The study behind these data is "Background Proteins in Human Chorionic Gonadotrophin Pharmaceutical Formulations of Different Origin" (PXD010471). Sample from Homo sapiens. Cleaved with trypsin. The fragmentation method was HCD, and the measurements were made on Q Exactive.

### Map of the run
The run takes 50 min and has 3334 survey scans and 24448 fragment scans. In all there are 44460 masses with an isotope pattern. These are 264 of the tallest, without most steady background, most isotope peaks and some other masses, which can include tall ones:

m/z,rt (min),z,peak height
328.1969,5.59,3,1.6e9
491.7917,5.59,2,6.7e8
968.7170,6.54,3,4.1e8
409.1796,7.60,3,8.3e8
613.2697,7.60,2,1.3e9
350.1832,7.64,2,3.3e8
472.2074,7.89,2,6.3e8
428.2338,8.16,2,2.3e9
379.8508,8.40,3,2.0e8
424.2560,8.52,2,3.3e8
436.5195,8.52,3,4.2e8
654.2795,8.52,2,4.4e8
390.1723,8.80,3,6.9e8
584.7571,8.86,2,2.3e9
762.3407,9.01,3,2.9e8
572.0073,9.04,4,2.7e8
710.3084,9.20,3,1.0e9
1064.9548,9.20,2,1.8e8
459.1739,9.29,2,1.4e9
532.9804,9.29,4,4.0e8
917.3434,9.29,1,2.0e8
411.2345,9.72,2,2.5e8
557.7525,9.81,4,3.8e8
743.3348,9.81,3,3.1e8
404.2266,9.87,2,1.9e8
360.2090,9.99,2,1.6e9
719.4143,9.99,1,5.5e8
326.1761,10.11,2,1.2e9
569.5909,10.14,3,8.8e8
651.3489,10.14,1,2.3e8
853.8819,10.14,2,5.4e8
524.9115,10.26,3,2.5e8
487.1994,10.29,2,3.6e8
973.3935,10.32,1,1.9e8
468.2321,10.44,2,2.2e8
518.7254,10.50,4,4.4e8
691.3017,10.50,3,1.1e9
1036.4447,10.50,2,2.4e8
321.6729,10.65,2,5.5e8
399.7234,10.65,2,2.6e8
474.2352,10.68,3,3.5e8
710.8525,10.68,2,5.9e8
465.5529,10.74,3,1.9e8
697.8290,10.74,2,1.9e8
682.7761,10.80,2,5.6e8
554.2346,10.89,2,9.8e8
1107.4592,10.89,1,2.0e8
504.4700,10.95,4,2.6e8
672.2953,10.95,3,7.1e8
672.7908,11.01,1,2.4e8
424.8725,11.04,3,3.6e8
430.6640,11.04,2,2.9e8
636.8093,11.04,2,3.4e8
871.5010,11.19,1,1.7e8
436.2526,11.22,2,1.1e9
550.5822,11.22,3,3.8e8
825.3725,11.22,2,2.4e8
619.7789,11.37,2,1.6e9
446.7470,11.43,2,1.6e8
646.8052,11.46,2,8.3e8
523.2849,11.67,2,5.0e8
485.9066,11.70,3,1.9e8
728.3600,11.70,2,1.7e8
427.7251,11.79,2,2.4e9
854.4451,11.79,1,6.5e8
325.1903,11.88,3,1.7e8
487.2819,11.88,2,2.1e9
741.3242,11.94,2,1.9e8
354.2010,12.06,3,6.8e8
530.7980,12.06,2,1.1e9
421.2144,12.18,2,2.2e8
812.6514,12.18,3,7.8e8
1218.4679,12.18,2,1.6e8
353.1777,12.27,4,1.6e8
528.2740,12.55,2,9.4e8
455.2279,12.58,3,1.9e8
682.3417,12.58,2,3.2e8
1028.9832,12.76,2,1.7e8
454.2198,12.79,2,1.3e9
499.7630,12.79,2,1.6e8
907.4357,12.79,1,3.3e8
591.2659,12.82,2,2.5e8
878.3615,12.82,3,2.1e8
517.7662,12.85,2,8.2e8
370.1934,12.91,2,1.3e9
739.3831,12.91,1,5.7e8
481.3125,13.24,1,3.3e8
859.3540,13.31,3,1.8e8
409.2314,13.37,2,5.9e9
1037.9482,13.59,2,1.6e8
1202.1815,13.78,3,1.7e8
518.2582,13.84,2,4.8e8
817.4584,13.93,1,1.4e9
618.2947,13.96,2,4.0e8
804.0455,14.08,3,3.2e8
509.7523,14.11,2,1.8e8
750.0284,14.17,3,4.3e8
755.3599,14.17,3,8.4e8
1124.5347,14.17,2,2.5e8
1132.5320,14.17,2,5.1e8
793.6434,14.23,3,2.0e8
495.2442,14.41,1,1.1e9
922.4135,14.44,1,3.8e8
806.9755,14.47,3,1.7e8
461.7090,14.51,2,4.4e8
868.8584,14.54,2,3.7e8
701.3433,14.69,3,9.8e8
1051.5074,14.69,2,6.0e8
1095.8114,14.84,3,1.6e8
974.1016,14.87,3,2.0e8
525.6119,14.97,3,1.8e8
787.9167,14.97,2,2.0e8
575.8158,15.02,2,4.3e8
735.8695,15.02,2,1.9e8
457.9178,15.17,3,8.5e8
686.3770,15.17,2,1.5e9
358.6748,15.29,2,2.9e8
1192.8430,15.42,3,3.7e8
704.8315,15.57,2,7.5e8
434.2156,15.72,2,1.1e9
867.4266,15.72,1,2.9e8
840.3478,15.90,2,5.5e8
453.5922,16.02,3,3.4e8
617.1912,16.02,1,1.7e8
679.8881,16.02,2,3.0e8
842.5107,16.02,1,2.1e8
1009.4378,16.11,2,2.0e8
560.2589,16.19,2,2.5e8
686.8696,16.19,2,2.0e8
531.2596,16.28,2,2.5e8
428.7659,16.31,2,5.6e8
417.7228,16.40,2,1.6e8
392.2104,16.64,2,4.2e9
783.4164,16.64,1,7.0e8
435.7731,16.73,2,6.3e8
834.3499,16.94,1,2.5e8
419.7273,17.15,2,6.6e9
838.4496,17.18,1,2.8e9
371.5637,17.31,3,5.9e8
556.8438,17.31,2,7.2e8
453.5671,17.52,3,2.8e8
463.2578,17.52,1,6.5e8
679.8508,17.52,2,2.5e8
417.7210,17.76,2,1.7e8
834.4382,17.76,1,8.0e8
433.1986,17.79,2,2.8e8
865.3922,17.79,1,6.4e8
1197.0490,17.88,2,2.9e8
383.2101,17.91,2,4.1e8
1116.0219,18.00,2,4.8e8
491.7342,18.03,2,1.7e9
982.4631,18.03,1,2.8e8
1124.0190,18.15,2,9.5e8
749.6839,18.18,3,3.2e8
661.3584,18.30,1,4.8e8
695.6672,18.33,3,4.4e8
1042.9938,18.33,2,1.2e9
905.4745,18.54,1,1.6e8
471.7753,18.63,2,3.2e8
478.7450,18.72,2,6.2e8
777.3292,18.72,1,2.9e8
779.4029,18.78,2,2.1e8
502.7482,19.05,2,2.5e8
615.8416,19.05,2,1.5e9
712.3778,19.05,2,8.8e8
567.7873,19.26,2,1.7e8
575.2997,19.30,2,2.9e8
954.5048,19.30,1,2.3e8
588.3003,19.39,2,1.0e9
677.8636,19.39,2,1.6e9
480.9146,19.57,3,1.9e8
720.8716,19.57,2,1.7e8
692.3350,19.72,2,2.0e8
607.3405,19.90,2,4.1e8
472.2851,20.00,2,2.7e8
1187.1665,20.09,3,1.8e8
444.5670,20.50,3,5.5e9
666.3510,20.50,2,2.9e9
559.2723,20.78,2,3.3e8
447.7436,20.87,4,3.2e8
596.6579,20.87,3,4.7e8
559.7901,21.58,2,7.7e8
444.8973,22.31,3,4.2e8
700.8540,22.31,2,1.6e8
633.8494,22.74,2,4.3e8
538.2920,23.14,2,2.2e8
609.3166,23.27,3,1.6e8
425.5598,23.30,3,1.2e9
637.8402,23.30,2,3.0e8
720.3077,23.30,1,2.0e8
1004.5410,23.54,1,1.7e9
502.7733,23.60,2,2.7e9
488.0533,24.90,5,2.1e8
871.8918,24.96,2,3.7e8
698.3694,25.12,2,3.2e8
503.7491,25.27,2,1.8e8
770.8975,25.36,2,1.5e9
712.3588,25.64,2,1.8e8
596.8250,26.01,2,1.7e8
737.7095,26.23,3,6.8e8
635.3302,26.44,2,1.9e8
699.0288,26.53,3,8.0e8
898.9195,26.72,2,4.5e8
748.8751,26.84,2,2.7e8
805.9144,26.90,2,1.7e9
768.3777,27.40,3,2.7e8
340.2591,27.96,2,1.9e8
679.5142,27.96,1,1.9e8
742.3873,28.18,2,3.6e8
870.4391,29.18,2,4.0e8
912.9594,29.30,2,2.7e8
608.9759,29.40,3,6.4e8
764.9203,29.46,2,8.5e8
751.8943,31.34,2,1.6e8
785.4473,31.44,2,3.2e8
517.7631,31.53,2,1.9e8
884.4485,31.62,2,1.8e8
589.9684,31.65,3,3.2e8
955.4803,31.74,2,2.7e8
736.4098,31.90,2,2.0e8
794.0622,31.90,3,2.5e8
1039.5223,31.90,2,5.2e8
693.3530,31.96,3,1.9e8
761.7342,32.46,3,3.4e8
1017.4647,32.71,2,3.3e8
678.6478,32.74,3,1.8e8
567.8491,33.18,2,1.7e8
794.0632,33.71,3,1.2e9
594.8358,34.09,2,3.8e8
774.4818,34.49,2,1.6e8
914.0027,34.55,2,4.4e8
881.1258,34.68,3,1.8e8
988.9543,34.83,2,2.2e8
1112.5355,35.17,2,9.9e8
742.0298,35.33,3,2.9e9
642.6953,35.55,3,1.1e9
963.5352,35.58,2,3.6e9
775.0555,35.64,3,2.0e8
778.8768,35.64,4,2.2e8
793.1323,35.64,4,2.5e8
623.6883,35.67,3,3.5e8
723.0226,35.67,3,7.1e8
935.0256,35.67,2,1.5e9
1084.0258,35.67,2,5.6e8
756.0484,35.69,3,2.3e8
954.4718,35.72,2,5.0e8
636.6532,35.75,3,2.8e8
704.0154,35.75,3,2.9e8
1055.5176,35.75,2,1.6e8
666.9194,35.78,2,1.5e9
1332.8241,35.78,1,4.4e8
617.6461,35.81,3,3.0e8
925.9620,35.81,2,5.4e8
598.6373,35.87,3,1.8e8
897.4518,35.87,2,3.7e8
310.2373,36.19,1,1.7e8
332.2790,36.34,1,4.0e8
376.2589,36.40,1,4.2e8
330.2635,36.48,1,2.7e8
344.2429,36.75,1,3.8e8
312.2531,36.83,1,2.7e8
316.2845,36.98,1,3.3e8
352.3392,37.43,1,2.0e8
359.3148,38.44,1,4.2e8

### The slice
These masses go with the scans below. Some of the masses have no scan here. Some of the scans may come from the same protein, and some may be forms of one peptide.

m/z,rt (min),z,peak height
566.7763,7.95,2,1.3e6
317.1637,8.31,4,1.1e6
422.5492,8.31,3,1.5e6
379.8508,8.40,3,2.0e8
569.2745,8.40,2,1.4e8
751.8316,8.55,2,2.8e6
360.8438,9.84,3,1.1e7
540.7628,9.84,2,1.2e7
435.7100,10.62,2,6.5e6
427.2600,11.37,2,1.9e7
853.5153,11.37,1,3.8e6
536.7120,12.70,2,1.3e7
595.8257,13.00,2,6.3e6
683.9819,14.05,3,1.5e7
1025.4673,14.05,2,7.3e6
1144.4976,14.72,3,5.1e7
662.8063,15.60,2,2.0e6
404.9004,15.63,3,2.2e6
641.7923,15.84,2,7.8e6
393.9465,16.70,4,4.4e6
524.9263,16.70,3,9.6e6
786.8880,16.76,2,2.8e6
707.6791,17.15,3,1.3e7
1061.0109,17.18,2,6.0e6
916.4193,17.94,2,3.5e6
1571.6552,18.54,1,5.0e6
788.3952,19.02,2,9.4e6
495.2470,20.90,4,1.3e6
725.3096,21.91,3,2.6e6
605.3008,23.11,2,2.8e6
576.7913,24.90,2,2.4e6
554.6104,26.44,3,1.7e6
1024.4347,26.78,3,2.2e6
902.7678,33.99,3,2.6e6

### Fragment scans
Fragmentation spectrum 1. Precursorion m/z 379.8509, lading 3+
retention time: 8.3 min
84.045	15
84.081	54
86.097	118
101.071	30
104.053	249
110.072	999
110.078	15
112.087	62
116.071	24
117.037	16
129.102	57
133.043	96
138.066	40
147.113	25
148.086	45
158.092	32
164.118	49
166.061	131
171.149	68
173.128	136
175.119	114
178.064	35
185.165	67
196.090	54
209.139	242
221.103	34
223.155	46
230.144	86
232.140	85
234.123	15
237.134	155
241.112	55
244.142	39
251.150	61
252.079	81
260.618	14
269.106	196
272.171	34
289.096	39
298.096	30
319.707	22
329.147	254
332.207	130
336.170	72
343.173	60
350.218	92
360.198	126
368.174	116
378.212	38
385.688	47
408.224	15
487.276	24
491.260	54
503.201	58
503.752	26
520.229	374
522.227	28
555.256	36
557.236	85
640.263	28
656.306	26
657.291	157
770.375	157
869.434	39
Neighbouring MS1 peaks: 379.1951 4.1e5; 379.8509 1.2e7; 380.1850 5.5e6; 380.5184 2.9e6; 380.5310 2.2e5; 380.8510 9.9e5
Candidates:
- MHVLHC[+57.0215]QGR, near certain
Protein: Complement component C7 (C7, P10643)
What each peak is:
immonium Q-NH3	84.045
immonium L/I	86.097
immonium Q	101.071
immonium M	104.053
immonium H	110.072
immonium R-NH3	112.087
immonium C(cam)	133.043
y1-NH3+	158.092
y1+	175.119
internal-HV-CO	209.139
internal-LH-CO	223.155
y2+	232.140
internal-HV	237.134
a2+	241.112
internal-LH	251.150
y4++	260.618
b2+	269.106
internal-C[+57.0215]Q	289.096
internal-HC[+57.0215]	298.096
y5++	329.147
y8+++	336.170
y3-NH3+	343.173
internal-HVL	350.218
y3+	360.198
b3+	368.174
y6++	385.688
internal-HVLH	487.276
y4-NH3+	503.201
y8++	503.752
y4+	520.229
y5-NH3+	640.263
y5+	657.291
y6+	770.375
y7+	869.434

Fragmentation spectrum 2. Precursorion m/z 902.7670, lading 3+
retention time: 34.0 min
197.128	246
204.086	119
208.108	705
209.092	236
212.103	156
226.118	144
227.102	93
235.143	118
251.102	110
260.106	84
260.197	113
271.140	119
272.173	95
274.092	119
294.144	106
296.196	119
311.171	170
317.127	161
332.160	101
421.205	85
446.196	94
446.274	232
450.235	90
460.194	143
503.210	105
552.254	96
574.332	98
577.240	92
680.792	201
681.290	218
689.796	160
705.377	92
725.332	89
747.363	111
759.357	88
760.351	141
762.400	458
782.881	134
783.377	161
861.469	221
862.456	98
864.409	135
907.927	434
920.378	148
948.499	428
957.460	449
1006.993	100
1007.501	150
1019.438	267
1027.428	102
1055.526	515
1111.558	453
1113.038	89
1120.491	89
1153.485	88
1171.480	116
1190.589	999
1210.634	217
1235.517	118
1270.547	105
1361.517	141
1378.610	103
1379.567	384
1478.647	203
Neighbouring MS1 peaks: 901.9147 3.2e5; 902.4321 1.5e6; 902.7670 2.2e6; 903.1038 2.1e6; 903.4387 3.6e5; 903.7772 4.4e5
Candidates:
- YPGAYYIFQIKSGNEGREFYM[+15.9949]R selected as M+1, toss-up
- YP[+15.9949]GAYYIFQIKSGNEGREFYMR selected as M+1, long shot
Protein: Fibulin-5 (FBLN5, Q9UBX5), if the peptide is right
What each peak is, taking the likeliest candidate:
b5+	552.254
y11++	681.290
b8-H2O+	957.460

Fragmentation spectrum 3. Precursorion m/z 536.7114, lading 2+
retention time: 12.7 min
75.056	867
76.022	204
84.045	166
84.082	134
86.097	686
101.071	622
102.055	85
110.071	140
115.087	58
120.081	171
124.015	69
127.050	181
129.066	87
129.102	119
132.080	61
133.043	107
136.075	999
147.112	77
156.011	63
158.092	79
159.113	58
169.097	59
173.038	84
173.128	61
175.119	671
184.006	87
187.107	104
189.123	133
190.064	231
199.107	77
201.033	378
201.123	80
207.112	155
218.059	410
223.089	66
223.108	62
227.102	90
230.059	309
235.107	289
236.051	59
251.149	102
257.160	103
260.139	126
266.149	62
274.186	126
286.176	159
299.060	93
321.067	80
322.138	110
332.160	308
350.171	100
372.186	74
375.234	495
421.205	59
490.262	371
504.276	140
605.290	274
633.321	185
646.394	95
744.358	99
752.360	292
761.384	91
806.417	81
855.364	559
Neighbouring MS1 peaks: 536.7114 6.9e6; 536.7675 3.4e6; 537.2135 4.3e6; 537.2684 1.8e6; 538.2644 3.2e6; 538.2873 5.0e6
Candidates:
- C[+57.0215]C[+57.0215]FDDTVR, near certain
Protein: Trefoil factor 1 (TFF1, P04155)
What each peak is:
immonium F	120.081
a1+	133.043
y1-NH3+	158.092
y1+	175.119
y2-NH3+	257.160
y2+	274.186
b2+	321.067
y3+	375.234
y4+	490.262
y5+	605.290
y6+	752.360

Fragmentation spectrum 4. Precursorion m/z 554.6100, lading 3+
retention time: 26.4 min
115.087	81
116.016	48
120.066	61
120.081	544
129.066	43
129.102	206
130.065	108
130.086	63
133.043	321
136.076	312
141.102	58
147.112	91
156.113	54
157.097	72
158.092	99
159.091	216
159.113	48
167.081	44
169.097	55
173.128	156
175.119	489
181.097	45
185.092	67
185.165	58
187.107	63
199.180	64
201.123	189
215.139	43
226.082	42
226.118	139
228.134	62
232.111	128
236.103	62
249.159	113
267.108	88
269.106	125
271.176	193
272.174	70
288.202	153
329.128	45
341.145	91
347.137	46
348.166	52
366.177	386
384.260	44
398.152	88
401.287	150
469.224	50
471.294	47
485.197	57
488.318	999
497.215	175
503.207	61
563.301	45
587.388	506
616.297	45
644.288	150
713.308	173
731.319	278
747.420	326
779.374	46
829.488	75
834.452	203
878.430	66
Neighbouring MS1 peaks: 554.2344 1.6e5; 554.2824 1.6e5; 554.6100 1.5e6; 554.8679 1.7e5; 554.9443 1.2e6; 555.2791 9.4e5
Candidates:
- VEHMFSPSC[+57.0215]VSLLR, near certain
Protein: Placenta growth factor (PGF, P49763)
What each peak is:
immonium F	120.081
immonium C(cam)	133.043
internal-SP-CO	157.097
y1-NH3+	158.092
internal-VS-CO	159.113
internal-SP-H2O	167.081
internal-VS-H2O	169.097
y1+	175.119
internal-SP	185.092
internal-VS	187.107
a2+	201.123
internal-EH	267.108
internal-HM	269.106
y2-NH3+	271.176
y2+	288.202
internal-SC[+57.0215]V-H2O	329.128
internal-SC[+57.0215]V	347.137
b3-H2O+	348.166
b3+	366.177
y3-NH3+	384.260
internal-EHM	398.152
y3+	401.287
a4+	469.224
y4-NH3+	471.294
y4+	488.318
b4+	497.215
internal-HMFS	503.207
y5+	587.388
b5+	644.288
b6-H2O+	713.308
b6+	731.319
y6+	747.420
y7+	834.452

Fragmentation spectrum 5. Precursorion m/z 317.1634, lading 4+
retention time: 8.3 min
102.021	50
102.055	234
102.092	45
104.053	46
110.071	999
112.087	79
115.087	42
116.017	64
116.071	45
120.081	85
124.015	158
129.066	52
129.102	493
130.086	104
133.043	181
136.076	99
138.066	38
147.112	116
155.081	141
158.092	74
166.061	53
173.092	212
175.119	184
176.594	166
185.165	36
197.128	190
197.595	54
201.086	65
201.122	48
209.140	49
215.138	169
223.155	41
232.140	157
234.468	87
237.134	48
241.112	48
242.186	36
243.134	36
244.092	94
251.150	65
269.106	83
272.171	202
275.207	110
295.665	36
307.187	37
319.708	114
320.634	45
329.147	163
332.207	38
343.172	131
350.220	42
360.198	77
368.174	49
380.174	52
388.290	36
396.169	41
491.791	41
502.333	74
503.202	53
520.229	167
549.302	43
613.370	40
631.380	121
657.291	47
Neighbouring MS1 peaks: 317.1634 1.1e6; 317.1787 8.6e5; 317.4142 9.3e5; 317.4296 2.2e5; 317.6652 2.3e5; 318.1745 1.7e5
Compared with scan 1, this peptide measures about 128.09 Da heavier. Shared peaks include that scan's y1+, y2+, y3+, y4+, y5+ and y5++.
Candidates:
- KMHVLHC[+57.0215]QGR, near certain
Protein: Complement component C7 (C7, P10643)
What each peak is:
immonium M	104.053
immonium H	110.071
immonium R-NH3	112.087
immonium C(cam)	133.043
y1-NH3+	158.092
y1+	175.119
y2+	232.140
y5-NH3++	320.634
y5++	329.147
y3-NH3+	343.172
internal-HVL	350.220
y3+	360.198
internal-MHV	368.174
b3-NH3+	380.174
y4-NH3+	503.202
y4+	520.229
y5+	657.291

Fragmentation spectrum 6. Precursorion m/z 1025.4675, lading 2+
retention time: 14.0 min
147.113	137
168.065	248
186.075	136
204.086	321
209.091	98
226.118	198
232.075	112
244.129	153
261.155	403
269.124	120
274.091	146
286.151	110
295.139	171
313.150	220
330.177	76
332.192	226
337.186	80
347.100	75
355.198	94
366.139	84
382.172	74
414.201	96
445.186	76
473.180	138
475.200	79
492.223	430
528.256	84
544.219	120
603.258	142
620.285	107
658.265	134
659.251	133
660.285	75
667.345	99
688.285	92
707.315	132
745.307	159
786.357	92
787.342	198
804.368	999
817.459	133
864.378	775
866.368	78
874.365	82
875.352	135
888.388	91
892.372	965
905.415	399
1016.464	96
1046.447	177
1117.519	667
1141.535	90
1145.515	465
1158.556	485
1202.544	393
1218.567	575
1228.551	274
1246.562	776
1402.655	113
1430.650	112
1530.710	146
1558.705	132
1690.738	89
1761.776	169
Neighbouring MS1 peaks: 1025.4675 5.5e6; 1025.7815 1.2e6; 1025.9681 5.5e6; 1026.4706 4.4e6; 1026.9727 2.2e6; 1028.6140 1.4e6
Candidates:
- ERQNC[+57.0215]GFPGVTPSQC[+57.0215]ANK, near certain
Protein: Trefoil factor 1 (TFF1, P04155)
What each peak is:
y1+	147.113
internal-C[+57.0215]A	232.075
y2-NH3+	244.129
y2+	261.155
b2-NH3+	269.124
b2+	286.151
internal-PSQ-H2O	295.139
internal-PSQ	313.150
y3+	332.192
internal-PGVT	355.198
internal-TPSQ	414.201
internal-PSQC[+57.0215]	473.180
y4-NH3+	475.200
y4+	492.223
b4+	528.256
internal-PSQC[+57.0215]A	544.219
y5-NH3+	603.258
y5+	620.285
internal-PSQC[+57.0215]AN	658.265
a5+	660.285
b5+	688.285
y6+	707.315
b6+	745.307
y7-H2O+	786.357
y7-NH3+	787.342
y7+	804.368
a7+	864.378
b7-H2O+	874.365
b7-NH3+	875.352
y8-NH3+	888.388
b7+	892.372
y8+	905.415
p-H2O++	1016.464
b9+	1046.447
a10+	1117.519
y11-NH3+	1141.535
b10+	1145.515
y11+	1158.556
a11+	1218.567
b11-H2O+	1228.551
b11+	1246.562
a13+	1402.655
b13+	1430.650
a14+	1530.710
b14+	1558.705

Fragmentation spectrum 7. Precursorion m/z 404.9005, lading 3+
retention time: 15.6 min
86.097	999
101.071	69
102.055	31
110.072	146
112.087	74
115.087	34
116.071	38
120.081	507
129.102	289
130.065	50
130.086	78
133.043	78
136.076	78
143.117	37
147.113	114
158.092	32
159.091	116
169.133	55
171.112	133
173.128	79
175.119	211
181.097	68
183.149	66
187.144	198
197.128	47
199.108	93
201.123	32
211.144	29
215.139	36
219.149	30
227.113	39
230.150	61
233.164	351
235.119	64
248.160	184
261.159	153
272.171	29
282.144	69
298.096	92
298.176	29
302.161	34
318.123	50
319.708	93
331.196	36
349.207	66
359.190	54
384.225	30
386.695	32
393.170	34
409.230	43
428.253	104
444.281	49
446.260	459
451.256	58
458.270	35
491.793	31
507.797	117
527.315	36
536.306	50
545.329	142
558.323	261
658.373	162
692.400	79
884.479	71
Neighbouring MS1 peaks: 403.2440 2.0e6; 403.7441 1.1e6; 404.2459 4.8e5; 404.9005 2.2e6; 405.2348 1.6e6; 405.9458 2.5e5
Candidates:
- PTISRPLIC[+57.0215]R, near certain
Protein: Fibulin-5 (FBLN5, Q9UBX5)
What each peak is:
immonium L/I	86.097
immonium R-NH3	112.087
immonium C(cam)	133.043
y1-NH3+	158.092
a2+	171.112
y1+	175.119
b2-H2O+	181.097
b2+	199.108
y2-NH3+	318.123
y7++	451.256
internal-TISR	458.270
y8++	507.797
y9++	558.323
y5+	658.373
y7-NH3+	884.479

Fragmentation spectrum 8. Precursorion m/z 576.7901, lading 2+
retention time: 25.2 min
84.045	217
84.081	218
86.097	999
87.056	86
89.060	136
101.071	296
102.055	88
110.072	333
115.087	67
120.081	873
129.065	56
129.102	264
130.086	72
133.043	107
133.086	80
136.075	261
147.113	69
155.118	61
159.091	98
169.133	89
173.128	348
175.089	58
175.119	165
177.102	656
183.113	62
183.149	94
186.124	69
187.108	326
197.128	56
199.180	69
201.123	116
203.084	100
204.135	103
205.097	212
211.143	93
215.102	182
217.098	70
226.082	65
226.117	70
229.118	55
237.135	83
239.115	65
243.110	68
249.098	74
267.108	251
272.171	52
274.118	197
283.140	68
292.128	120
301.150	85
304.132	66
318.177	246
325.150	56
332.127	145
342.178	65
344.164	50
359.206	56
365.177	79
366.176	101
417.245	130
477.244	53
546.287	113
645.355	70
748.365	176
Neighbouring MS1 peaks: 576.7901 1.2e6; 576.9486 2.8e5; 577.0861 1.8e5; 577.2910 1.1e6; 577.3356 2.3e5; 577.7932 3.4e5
Candidates:
- FSIC[+57.0215]VEVNGK, near certain
Protein: Complement component C7 (C7, P10643)
What each peak is:
immonium E-H2O	84.045
immonium K-NH3	84.081
immonium L/I	86.097
immonium N	87.056
immonium E	102.055
immonium F	120.081
y1-H2O+	129.102
y1-NH3+	130.086
immonium C(cam)	133.043
y1+	147.113
y2-H2O+	186.124
y2-NH3+	187.108
y2+	204.135
b2-H2O+	217.098
y3-NH3+	301.150
y3+	318.177
y4+	417.245
y5+	546.287
y6+	645.355

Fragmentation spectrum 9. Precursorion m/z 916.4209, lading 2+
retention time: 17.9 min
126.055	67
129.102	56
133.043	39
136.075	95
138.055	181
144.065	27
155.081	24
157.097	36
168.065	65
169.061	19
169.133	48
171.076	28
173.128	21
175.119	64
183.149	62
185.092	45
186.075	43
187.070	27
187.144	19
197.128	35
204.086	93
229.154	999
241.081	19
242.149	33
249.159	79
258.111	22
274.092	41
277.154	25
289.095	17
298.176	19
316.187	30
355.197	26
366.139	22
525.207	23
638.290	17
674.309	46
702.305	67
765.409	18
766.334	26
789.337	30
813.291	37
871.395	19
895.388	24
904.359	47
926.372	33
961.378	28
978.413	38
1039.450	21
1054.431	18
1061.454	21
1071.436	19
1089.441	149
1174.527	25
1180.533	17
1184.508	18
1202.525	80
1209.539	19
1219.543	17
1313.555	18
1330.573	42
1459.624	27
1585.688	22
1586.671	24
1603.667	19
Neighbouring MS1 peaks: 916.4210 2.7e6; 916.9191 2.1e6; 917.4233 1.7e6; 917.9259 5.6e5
Candidates:
- YLC[+57.0215]GAHSDGQLQEGSPI, near certain
Protein: Polymeric immunoglobulin receptor (PIGR, P01833)
What each peak is:
immonium C(cam)	133.043
immonium Y	136.075
internal-SP-CO	157.097
internal-EG-H2O	169.061
internal-SP	185.092
internal-EG	187.070
y2+	229.154
internal-QL	242.149
a2+	249.159
b2+	277.154
internal-C[+57.0215]GA	289.095
y3-H2O+	298.176
y3+	316.187
y4-H2O+	355.197
a6+	674.309
b6+	702.305
b7+	789.337
b8+	904.359
b9+	961.378
b10-H2O+	1071.436
b10+	1089.441
a11+	1174.527
b11-H2O+	1184.508
b11+	1202.525
b12-NH3+	1313.555
b12+	1330.573
b13+	1459.624
b15+	1603.667

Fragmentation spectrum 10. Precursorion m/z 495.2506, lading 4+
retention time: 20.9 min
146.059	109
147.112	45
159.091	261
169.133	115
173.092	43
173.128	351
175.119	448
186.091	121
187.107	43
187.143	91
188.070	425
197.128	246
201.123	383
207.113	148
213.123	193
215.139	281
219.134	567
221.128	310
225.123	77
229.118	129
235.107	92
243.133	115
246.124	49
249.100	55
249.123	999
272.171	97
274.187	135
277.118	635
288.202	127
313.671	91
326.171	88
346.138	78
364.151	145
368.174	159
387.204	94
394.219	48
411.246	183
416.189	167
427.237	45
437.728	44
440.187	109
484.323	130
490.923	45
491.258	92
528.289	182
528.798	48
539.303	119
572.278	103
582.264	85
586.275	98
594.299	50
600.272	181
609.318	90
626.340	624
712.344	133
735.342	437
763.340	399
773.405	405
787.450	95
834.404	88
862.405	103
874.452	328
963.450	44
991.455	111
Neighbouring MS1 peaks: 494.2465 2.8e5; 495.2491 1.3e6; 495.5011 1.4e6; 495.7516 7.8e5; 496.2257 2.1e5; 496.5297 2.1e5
Candidates:
- SGDRPSYVELTFSQHVR, near certain
Protein: Placenta growth factor (PGF, P49763)
What each peak is:
y1+	175.119
y2+	274.187
y5++	313.671
y6++	387.204
y3-NH3+	394.219
y3+	411.246
b4+	416.189
y7++	437.728
y4+	539.303
a6+	572.278
b6-H2O+	582.264
b6+	600.272
y5+	626.340
a7+	735.342
b7+	763.340
y6+	773.405
a8+	834.404
b8+	862.405
y7+	874.452
a9+	963.450
b9+	991.455

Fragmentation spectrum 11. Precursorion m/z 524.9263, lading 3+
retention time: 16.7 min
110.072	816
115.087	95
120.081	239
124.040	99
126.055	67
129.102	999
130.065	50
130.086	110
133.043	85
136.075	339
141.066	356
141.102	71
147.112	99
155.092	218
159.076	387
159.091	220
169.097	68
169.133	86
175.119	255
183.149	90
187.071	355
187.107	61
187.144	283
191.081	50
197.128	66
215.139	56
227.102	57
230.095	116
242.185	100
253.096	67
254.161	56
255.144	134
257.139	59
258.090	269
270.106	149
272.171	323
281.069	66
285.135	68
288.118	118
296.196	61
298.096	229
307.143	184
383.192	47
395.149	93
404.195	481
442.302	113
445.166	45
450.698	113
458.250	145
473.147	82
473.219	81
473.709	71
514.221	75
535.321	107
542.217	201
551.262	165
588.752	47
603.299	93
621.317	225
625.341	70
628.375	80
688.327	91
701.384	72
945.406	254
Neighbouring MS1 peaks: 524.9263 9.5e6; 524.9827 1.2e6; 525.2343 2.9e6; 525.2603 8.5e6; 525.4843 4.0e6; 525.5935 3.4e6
Candidates:
- GETLKVPC[+57.0215]HFPC[+57.0215]K, near certain
Protein: Polymeric immunoglobulin receptor (PIGR, P01833)
What each peak is:
immonium H	110.072
immonium F	120.081
y1-H2O+	129.102
y1-NH3+	130.086
immonium C(cam)	133.043
y1+	147.112
a2+	159.076
b2+	187.071
b3-H2O+	270.106
b3+	288.118
y2+	307.143
b4-H2O+	383.192
internal-PC[+57.0215]H	395.149
y3+	404.195
internal-TLKV	442.302
internal-C[+57.0215]HF	445.166
internal-PC[+57.0215]HF	542.217
y4+	551.262
y5+	688.327
y7+	945.406

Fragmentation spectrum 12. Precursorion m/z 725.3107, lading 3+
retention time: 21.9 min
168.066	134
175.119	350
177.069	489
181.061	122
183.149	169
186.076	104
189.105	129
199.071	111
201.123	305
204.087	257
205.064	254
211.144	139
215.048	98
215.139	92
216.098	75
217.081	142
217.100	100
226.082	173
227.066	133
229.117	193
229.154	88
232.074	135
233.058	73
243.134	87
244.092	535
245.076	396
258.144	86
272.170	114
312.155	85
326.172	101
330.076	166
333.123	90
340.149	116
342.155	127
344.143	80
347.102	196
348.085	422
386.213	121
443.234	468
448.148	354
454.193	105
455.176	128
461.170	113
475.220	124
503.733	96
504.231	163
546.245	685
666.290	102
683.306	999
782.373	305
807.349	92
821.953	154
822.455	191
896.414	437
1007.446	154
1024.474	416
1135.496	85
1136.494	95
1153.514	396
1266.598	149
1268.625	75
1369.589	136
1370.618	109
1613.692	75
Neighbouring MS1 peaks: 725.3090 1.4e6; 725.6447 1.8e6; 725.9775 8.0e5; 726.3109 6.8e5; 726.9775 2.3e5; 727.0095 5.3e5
Candidates:
- TCQDIDECLEQNVHCGPNR, near certain
Protein: Hemicentin-1 (HMCN1, Q96RW7)
What each peak is:
y1+	175.119
a2+	177.069
internal-CL-CO	189.105
internal-DI-CO	201.123
b2+	205.064
internal-EC-H2O	215.048
internal-LE-CO	215.139
internal-QD-CO	216.098
internal-DE-CO	217.081
internal-CL	217.100
internal-DE-H2O	227.066
internal-DI	229.117
internal-CQ	232.074
internal-EC	233.058
internal-LE	243.134
internal-QD	244.092
internal-DE	245.076
internal-DEC-H2O	330.076
b3+	333.123
y6++	342.155
internal-DID	344.143
internal-CQD	347.102
internal-DEC	348.085
y3+	386.213
y4+	443.234
b4+	448.148
internal-IDEC	461.170
y9-NH3++	504.231
y5+	546.245
y6+	683.306
y7+	782.373
y14++	807.349
y8+	896.414
y9-NH3+	1007.446
y9+	1024.474
y10-H2O+	1135.496
y10-NH3+	1136.494
y10+	1153.514
y11+	1266.598
y14+	1613.692

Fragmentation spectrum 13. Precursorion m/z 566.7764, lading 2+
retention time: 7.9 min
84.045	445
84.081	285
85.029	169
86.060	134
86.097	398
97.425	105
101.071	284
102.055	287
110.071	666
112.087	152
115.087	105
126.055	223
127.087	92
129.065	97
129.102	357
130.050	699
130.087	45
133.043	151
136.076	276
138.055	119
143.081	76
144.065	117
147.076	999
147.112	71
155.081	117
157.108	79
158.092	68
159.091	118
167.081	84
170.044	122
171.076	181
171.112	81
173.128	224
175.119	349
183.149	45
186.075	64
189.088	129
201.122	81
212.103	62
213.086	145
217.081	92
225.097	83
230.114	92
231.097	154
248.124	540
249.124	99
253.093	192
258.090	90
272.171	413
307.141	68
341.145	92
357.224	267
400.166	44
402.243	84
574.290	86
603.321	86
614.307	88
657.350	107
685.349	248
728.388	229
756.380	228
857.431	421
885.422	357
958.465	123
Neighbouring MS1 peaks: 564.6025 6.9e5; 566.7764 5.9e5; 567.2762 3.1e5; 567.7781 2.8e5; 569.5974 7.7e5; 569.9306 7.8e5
Candidates:
- SIRPC[+57.0215]AAETQ, near certain
Protein: Complement component C7 (C7, P10643)
What each peak is:
immonium E-H2O	84.045
immonium L/I	86.097
immonium Q	101.071
immonium E	102.055
immonium R-NH3	112.087
y1-H2O+	129.065
y1-NH3+	130.050
immonium C(cam)	133.043
y1+	147.076
a2+	173.128
b2+	201.122
y2-H2O+	230.114
y2-NH3+	231.097
y2+	248.124
b3+	357.224
internal-PC[+57.0215]AA	400.166
b5+	614.307
a6+	657.350
b6+	685.349
a7+	728.388
b7+	756.380
a8+	857.431
b8+	885.422

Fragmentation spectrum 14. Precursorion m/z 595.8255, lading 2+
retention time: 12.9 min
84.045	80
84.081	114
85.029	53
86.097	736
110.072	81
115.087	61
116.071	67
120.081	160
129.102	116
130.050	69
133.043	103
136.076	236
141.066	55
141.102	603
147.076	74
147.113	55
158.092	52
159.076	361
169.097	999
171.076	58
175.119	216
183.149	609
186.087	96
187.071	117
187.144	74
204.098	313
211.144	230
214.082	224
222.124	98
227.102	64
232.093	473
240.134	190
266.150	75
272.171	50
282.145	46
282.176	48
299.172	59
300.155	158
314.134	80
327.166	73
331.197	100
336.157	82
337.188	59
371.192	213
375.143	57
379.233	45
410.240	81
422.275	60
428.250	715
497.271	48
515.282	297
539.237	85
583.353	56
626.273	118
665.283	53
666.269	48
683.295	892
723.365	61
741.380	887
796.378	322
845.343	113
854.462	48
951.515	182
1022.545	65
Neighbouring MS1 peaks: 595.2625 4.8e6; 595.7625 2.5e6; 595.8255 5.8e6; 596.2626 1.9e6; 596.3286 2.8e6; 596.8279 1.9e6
Candidates:
- APAPIPESPPSK, near certain
Protein: High affinity immunoglobulin alpha and immunoglobulin mu Fc receptor (FCAMR, Q8WWV6)
What each peak is:
immonium E-H2O	84.045
immonium K-NH3	84.081
immonium L/I	86.097
y1-H2O+	129.102
a2+	141.102
y1+	147.113
b2+	169.097
internal-PI-CO	183.149
internal-PI	211.144
b3-H2O+	222.124
internal-PE	227.102
b3+	240.134
internal-PAP	266.150
internal-SPP	282.145
internal-PES	314.134
y3+	331.197
b4+	337.188
y7++	371.192
internal-PAPI	379.233
y4-H2O+	410.240
y4+	428.250
y5-H2O+	497.271
y5+	515.282
y7-H2O+	723.365
y7+	741.380
y8+	854.462
y9+	951.515
y10+	1022.545

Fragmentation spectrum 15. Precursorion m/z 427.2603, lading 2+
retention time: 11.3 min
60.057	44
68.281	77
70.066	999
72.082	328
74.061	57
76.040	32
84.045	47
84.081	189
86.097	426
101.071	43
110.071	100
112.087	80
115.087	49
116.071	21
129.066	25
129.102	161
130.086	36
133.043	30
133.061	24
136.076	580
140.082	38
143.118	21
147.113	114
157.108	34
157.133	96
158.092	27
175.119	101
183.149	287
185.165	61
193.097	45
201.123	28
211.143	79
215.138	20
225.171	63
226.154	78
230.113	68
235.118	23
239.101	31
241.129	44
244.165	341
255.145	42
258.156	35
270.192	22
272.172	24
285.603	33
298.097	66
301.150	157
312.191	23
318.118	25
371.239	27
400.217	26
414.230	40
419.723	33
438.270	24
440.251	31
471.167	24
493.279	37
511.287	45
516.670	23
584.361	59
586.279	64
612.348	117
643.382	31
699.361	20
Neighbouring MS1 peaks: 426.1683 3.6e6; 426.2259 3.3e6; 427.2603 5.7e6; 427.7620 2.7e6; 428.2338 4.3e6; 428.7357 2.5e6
Candidates:
- PLTQAVPK, near certain
Protein: Complement component C7 (C7, P10643)
What each peak is:
immonium P	70.066
immonium V	72.082
immonium T	74.061
immonium Q-NH3	84.045
immonium K-NH3	84.081
immonium L/I	86.097
immonium Q	101.071
y1-H2O+	129.102
y1-NH3+	130.086
y1+	147.113
a2+	183.149
b2+	211.143
internal-LT	215.138
y2-H2O+	226.154
internal-TQ	230.113
y2+	244.165
internal-TQA	301.150
b3+	312.191
internal-TQAV	400.217
b4+	440.251
b5-H2O+	493.279
b5+	511.287
y6+	643.382

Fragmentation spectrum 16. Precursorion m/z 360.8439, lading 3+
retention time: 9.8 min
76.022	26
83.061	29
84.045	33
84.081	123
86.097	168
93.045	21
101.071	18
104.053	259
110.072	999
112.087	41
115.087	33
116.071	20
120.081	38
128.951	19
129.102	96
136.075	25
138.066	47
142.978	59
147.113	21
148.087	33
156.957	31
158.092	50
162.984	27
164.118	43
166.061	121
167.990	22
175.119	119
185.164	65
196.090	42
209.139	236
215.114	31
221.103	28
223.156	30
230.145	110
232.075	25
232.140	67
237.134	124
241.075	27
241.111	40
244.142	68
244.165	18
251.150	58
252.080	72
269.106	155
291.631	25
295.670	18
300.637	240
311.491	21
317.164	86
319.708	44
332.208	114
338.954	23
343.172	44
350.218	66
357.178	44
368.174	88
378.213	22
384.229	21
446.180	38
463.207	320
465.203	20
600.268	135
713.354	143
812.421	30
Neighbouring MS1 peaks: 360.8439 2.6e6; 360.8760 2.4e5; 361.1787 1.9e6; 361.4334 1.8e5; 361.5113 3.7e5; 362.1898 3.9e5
Against scan 1, this peptide measures about 57.02 Da lighter. Recurring here: scan 1's b2+, b3+, y1+ and y2+. Shifted by that mass, divided by the ion's charge: that scan's y4+ to 463.207, y5+ to 600.268, y5++ to 300.637, y6+ to 713.354, y6++ to 357.178.
Candidates:
- MHVLHCQGR, near certain
Protein: Complement component C7 (C7, P10643)
What each peak is:
immonium Q-NH3	84.045
immonium L/I	86.097
immonium Q	101.071
immonium M	104.053
immonium H	110.072
immonium R-NH3	112.087
y1-NH3+	158.092
y1+	175.119
internal-HV-CO	209.139
y2-NH3+	215.114
internal-LH-CO	223.156
internal-CQ	232.075
y2+	232.140
internal-HV	237.134
internal-HC	241.075
a2+	241.111
internal-LH	251.150
b2+	269.106
y5++	300.637
y8+++	317.164
y3-NH3+	343.172
internal-HVL	350.218
y6++	357.178
b3+	368.174
y4-NH3+	446.180
y4+	463.207
y5+	600.268
y6+	713.354
y7+	812.421

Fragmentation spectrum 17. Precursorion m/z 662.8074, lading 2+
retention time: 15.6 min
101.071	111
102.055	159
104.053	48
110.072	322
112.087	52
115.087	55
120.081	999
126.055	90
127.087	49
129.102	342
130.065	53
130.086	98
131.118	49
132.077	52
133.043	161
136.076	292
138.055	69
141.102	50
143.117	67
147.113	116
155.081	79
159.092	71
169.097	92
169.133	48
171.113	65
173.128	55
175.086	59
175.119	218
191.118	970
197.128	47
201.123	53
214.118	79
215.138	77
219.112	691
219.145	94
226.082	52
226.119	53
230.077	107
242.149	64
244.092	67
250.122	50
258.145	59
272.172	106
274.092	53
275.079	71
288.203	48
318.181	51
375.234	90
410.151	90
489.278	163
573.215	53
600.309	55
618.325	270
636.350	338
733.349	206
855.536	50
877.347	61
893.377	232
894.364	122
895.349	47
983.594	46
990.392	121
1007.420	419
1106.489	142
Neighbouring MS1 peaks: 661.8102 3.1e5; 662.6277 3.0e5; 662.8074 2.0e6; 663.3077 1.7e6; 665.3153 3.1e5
Candidates:
- AFVNC[+57.0215]DENSRL, near certain
Protein: Polymeric immunoglobulin receptor (PIGR, P01833)
What each peak is:
immonium E	102.055
immonium R-NH3	112.087
immonium F	120.081
immonium C(cam)	133.043
a2+	191.118
internal-VN	214.118
b2+	219.112
internal-EN-H2O	226.082
internal-EN	244.092
internal-NC[+57.0215]	275.079
y2+	288.203
b3+	318.181
y3+	375.234
y4+	489.278
y5-H2O+	600.309
y5+	618.325
y6+	733.349
y7+	893.377
y8-NH3+	990.392
y8+	1007.420
y9+	1106.489

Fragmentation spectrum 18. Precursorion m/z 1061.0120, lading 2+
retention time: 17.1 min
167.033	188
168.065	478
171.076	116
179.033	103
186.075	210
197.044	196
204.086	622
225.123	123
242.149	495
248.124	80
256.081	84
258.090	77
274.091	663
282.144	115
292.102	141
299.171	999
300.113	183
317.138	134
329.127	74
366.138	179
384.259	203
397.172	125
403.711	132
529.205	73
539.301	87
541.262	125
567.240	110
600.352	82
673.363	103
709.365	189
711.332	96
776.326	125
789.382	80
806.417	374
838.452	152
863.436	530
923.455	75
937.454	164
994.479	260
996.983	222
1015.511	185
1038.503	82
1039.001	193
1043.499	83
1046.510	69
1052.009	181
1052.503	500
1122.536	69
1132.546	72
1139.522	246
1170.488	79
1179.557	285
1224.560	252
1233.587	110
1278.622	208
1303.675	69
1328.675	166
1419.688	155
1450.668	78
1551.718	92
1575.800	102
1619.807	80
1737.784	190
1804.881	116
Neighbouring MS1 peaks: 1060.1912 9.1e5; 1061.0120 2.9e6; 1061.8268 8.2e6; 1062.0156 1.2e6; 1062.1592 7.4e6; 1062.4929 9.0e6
Candidates:
- C[+57.0215]RGQSISVTSIRPC[+57.0215]AAETQ, very likely
Protein: Complement component C7 (C7, P10643)
What each peak is:
y2+	248.124
b2-NH3+	300.113
b2+	317.138
b12++	673.363
y7+	776.326
b17++	937.454
p-H2O++	1052.009
p-NH3++	1052.503
y10+	1132.546
y11+	1233.587
b12-NH3+	1328.675
y13+	1419.688
y15+	1619.807
y17+	1804.881

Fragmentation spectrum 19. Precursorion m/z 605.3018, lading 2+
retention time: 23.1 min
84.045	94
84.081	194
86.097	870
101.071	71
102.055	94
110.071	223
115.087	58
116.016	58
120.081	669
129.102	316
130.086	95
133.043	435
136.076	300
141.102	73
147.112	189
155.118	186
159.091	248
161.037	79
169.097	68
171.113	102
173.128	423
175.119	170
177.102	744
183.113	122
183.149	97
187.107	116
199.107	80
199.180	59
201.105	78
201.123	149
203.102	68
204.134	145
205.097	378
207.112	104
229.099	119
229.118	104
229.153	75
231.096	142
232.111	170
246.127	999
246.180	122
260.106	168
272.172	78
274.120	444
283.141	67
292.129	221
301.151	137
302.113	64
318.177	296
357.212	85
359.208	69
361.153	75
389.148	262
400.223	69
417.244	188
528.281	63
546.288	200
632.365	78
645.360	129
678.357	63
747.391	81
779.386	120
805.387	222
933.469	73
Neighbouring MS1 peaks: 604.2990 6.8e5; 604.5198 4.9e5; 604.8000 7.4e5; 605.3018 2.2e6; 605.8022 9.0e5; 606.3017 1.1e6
Relative to scan 8, the neutral mass is about 57.02 Da heavier. Recurring here: that scan's y1+, y2+, y3+, y4+, y5+ and y6+.
Candidates:
- GFSIC[+57.0215]VEVNGK, near certain
Protein: Complement component C7 (C7, P10643)
What each peak is:
immonium E-H2O	84.045
immonium K-NH3	84.081
immonium L/I	86.097
immonium E	102.055
immonium F	120.081
y1-H2O+	129.102
y1-NH3+	130.086
immonium C(cam)	133.043
y1+	147.112
internal-SI-CO	173.128
a2+	177.102
internal-SI-H2O	183.113
y2-NH3+	187.107
internal-SI	201.123
y2+	204.134
b2+	205.097
internal-VE	229.118
internal-C[+57.0215]V-CO	232.111
internal-C[+57.0215]V	260.106
b3-H2O+	274.120
b3+	292.129
y3-NH3+	301.151
y3+	318.177
internal-SIC[+57.0215]	361.153
internal-C[+57.0215]VE	389.148
y4+	417.244
y5-H2O+	528.281
y5+	546.288
y6+	645.360
y7+	805.387

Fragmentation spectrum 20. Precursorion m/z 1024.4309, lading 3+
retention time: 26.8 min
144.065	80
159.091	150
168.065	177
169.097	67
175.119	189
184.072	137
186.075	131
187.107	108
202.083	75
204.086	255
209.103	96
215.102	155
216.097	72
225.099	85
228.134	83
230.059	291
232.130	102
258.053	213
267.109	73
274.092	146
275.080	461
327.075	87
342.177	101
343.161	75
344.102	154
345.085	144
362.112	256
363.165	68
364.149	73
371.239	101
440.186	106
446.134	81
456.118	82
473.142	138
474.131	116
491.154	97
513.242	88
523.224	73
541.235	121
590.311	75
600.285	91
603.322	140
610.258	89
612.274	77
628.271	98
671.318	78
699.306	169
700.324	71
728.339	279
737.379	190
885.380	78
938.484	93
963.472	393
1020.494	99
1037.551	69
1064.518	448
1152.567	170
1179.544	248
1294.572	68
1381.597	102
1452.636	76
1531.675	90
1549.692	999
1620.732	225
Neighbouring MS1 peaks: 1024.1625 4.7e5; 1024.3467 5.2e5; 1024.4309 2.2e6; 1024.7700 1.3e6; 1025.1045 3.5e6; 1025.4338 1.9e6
Candidates:
- C[+57.0215]NSEFWSATSGSHAPASDDTPEFC[+57.0215]AALR, near certain
Protein: Repulsive guidance molecule A (RGMA, Q96B86)
What each peak is:
immonium W	159.091
internal-AP	169.097
y1+	175.119
internal-NS-H2O	184.072
internal-NS	202.083
internal-HA	209.103
internal-SH	225.099
b2-NH3+	258.053
b2+	275.080
b3-H2O+	344.102
b3-NH3+	345.085
b3+	362.112
internal-SEF	364.149
b4-H2O+	473.142
b4-NH3+	474.131
b4+	491.154
y5+	590.311
y6+	737.379
y8+	963.472
y9+	1064.518
y10+	1179.544
y11+	1294.572
y12+	1381.597
y13+	1452.636
y14-H2O+	1531.675
y14+	1549.692
y15+	1620.732

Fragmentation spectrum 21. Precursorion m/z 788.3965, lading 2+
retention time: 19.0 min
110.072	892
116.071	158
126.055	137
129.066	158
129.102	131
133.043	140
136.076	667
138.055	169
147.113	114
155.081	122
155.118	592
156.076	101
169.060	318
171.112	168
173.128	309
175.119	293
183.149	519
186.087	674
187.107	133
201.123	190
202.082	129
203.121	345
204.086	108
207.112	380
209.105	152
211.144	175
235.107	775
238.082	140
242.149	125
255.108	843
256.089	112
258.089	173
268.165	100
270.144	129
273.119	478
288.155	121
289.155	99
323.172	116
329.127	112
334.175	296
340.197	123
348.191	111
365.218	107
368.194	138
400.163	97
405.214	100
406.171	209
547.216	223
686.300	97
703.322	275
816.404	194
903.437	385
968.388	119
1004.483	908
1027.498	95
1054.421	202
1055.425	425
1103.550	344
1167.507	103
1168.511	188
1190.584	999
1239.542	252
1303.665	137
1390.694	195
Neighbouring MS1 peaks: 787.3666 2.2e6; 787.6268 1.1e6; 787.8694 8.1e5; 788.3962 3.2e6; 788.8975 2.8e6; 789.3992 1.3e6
Candidates:
- GQSISVTSIRPC[+57.0215]AAE, near certain
Protein: Complement component C7 (C7, P10643)
What each peak is:
immonium C(cam)	133.043
b2-NH3+	169.060
b2+	186.087
b3-H2O+	255.108
b3-NH3+	256.089
internal-SIS-H2O	270.144
b3+	273.119
internal-SIS	288.155
internal-PC[+57.0215]A	329.127
b4-H2O+	368.194
internal-PC[+57.0215]AA	400.163
y5+	547.216
y6-NH3+	686.300
y6+	703.322
y7+	816.404
y8+	903.437
y9+	1004.483
y10+	1103.550
y11+	1190.584
y12+	1303.665
y13+	1390.694

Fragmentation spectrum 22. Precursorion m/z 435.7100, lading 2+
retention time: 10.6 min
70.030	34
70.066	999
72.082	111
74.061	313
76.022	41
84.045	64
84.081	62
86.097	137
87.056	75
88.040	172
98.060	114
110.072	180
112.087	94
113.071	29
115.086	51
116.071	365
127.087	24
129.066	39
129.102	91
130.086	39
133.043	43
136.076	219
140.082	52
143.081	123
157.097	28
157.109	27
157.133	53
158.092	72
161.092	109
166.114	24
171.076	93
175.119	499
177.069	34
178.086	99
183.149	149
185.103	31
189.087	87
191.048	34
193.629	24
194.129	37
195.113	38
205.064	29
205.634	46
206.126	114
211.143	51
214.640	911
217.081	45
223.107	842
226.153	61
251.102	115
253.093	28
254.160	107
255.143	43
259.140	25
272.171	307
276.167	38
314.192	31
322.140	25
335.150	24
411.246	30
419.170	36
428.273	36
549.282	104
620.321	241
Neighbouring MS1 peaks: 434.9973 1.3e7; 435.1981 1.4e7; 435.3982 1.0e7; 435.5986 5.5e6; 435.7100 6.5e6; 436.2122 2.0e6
Candidates:
- SYALC[+57.0215]TR, likely
Protein: Repulsive guidance molecule A (RGMA, Q96B86) (or a close relative), if the peptide is right
What each peak is:
immonium T	74.061
immonium L/I	86.097
immonium R-NH3	112.087
immonium C(cam)	133.043
immonium Y	136.076
y1-H2O+	157.109
y1-NH3+	158.092
y1+	175.119
a2+	223.107
b2+	251.102
y2-NH3+	259.140
y2+	276.167
b3+	322.140
y3-NH3+	419.170
y4+	549.282
y5+	620.321

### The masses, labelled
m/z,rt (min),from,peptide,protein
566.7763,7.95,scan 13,SIRPC[+57.0215]AAETQ,C7
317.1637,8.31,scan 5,KMHVLHC[+57.0215]QGR,C7
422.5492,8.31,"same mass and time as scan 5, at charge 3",KMHVLHC[+57.0215]QGR,C7
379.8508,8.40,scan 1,MHVLHC[+57.0215]QGR,C7
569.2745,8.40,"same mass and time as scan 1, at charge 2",MHVLHC[+57.0215]QGR,C7
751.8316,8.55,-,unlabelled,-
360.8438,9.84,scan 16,MHVLHCQGR,C7
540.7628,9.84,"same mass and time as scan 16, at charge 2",MHVLHCQGR,C7
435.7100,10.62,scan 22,SYALC[+57.0215]TR (uncertain),"RGMA (or a close relative), if the peptide is right"
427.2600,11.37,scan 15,PLTQAVPK,C7
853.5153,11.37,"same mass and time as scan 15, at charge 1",PLTQAVPK,C7
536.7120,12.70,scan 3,C[+57.0215]C[+57.0215]FDDTVR,TFF1
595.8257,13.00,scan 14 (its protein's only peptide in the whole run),APAPIPESPPSK,FCAMR (rests on one peptide)
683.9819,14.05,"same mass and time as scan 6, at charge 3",ERQNC[+57.0215]GFPGVTPSQC[+57.0215]ANK,TFF1
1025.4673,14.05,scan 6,ERQNC[+57.0215]GFPGVTPSQC[+57.0215]ANK,TFF1
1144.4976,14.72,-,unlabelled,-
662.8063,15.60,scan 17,AFVNC[+57.0215]DENSRL,PIGR
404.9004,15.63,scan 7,PTISRPLIC[+57.0215]R,FBLN5
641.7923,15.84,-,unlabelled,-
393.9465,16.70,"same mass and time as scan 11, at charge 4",GETLKVPC[+57.0215]HFPC[+57.0215]K,PIGR
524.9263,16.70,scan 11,GETLKVPC[+57.0215]HFPC[+57.0215]K,PIGR
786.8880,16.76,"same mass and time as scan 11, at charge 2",GETLKVPC[+57.0215]HFPC[+57.0215]K,PIGR
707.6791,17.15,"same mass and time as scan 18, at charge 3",C[+57.0215]RGQSISVTSIRPC[+57.0215]AAETQ,C7
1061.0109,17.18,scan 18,C[+57.0215]RGQSISVTSIRPC[+57.0215]AAETQ,C7
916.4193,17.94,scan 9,YLC[+57.0215]GAHSDGQLQEGSPI,PIGR
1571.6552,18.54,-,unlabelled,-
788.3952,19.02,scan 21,GQSISVTSIRPC[+57.0215]AAE,C7
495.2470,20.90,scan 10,SGDRPSYVELTFSQHVR,PGF
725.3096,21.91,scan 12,TCQDIDECLEQNVHCGPNR,HMCN1
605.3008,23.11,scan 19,GFSIC[+57.0215]VEVNGK,C7
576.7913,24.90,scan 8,FSIC[+57.0215]VEVNGK,C7
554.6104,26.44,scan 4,VEHMFSPSC[+57.0215]VSLLR,PGF
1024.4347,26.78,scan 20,C[+57.0215]NSEFWSATSGSHAPASDDTPEFC[+57.0215]AALR,RGMA
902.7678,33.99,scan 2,YPGAYYIFQIKSGNEGREFYM[+15.9949]R selected as M+1 (only a guess),"FBLN5, if the peptide is right"

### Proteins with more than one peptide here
- Scans 1, 5, 8, 13, 15, 16, 18, 19 and 21: 8 peptides of Complement component C7 (C7, P10643). These scans cover residues 694-701, 744-753, 801-811 and 825-843 of its 843 residues.
- Scans 3 and 6: 2 peptides of Trefoil factor 1 (TFF1, P04155). These scans cover residues 37-54 and 56-63 of its 84 residues.
- Scans 4 and 10: 2 peptides of Placenta growth factor (PGF, P49763). These scans cover residues 69-82 and 111-127 of its 221 residues.
- Scans 9, 11 and 17: 3 peptides of Polymeric immunoglobulin receptor (PIGR, P01833). These scans cover residues 323-339, 475-487 and 516-526 of its 764 residues.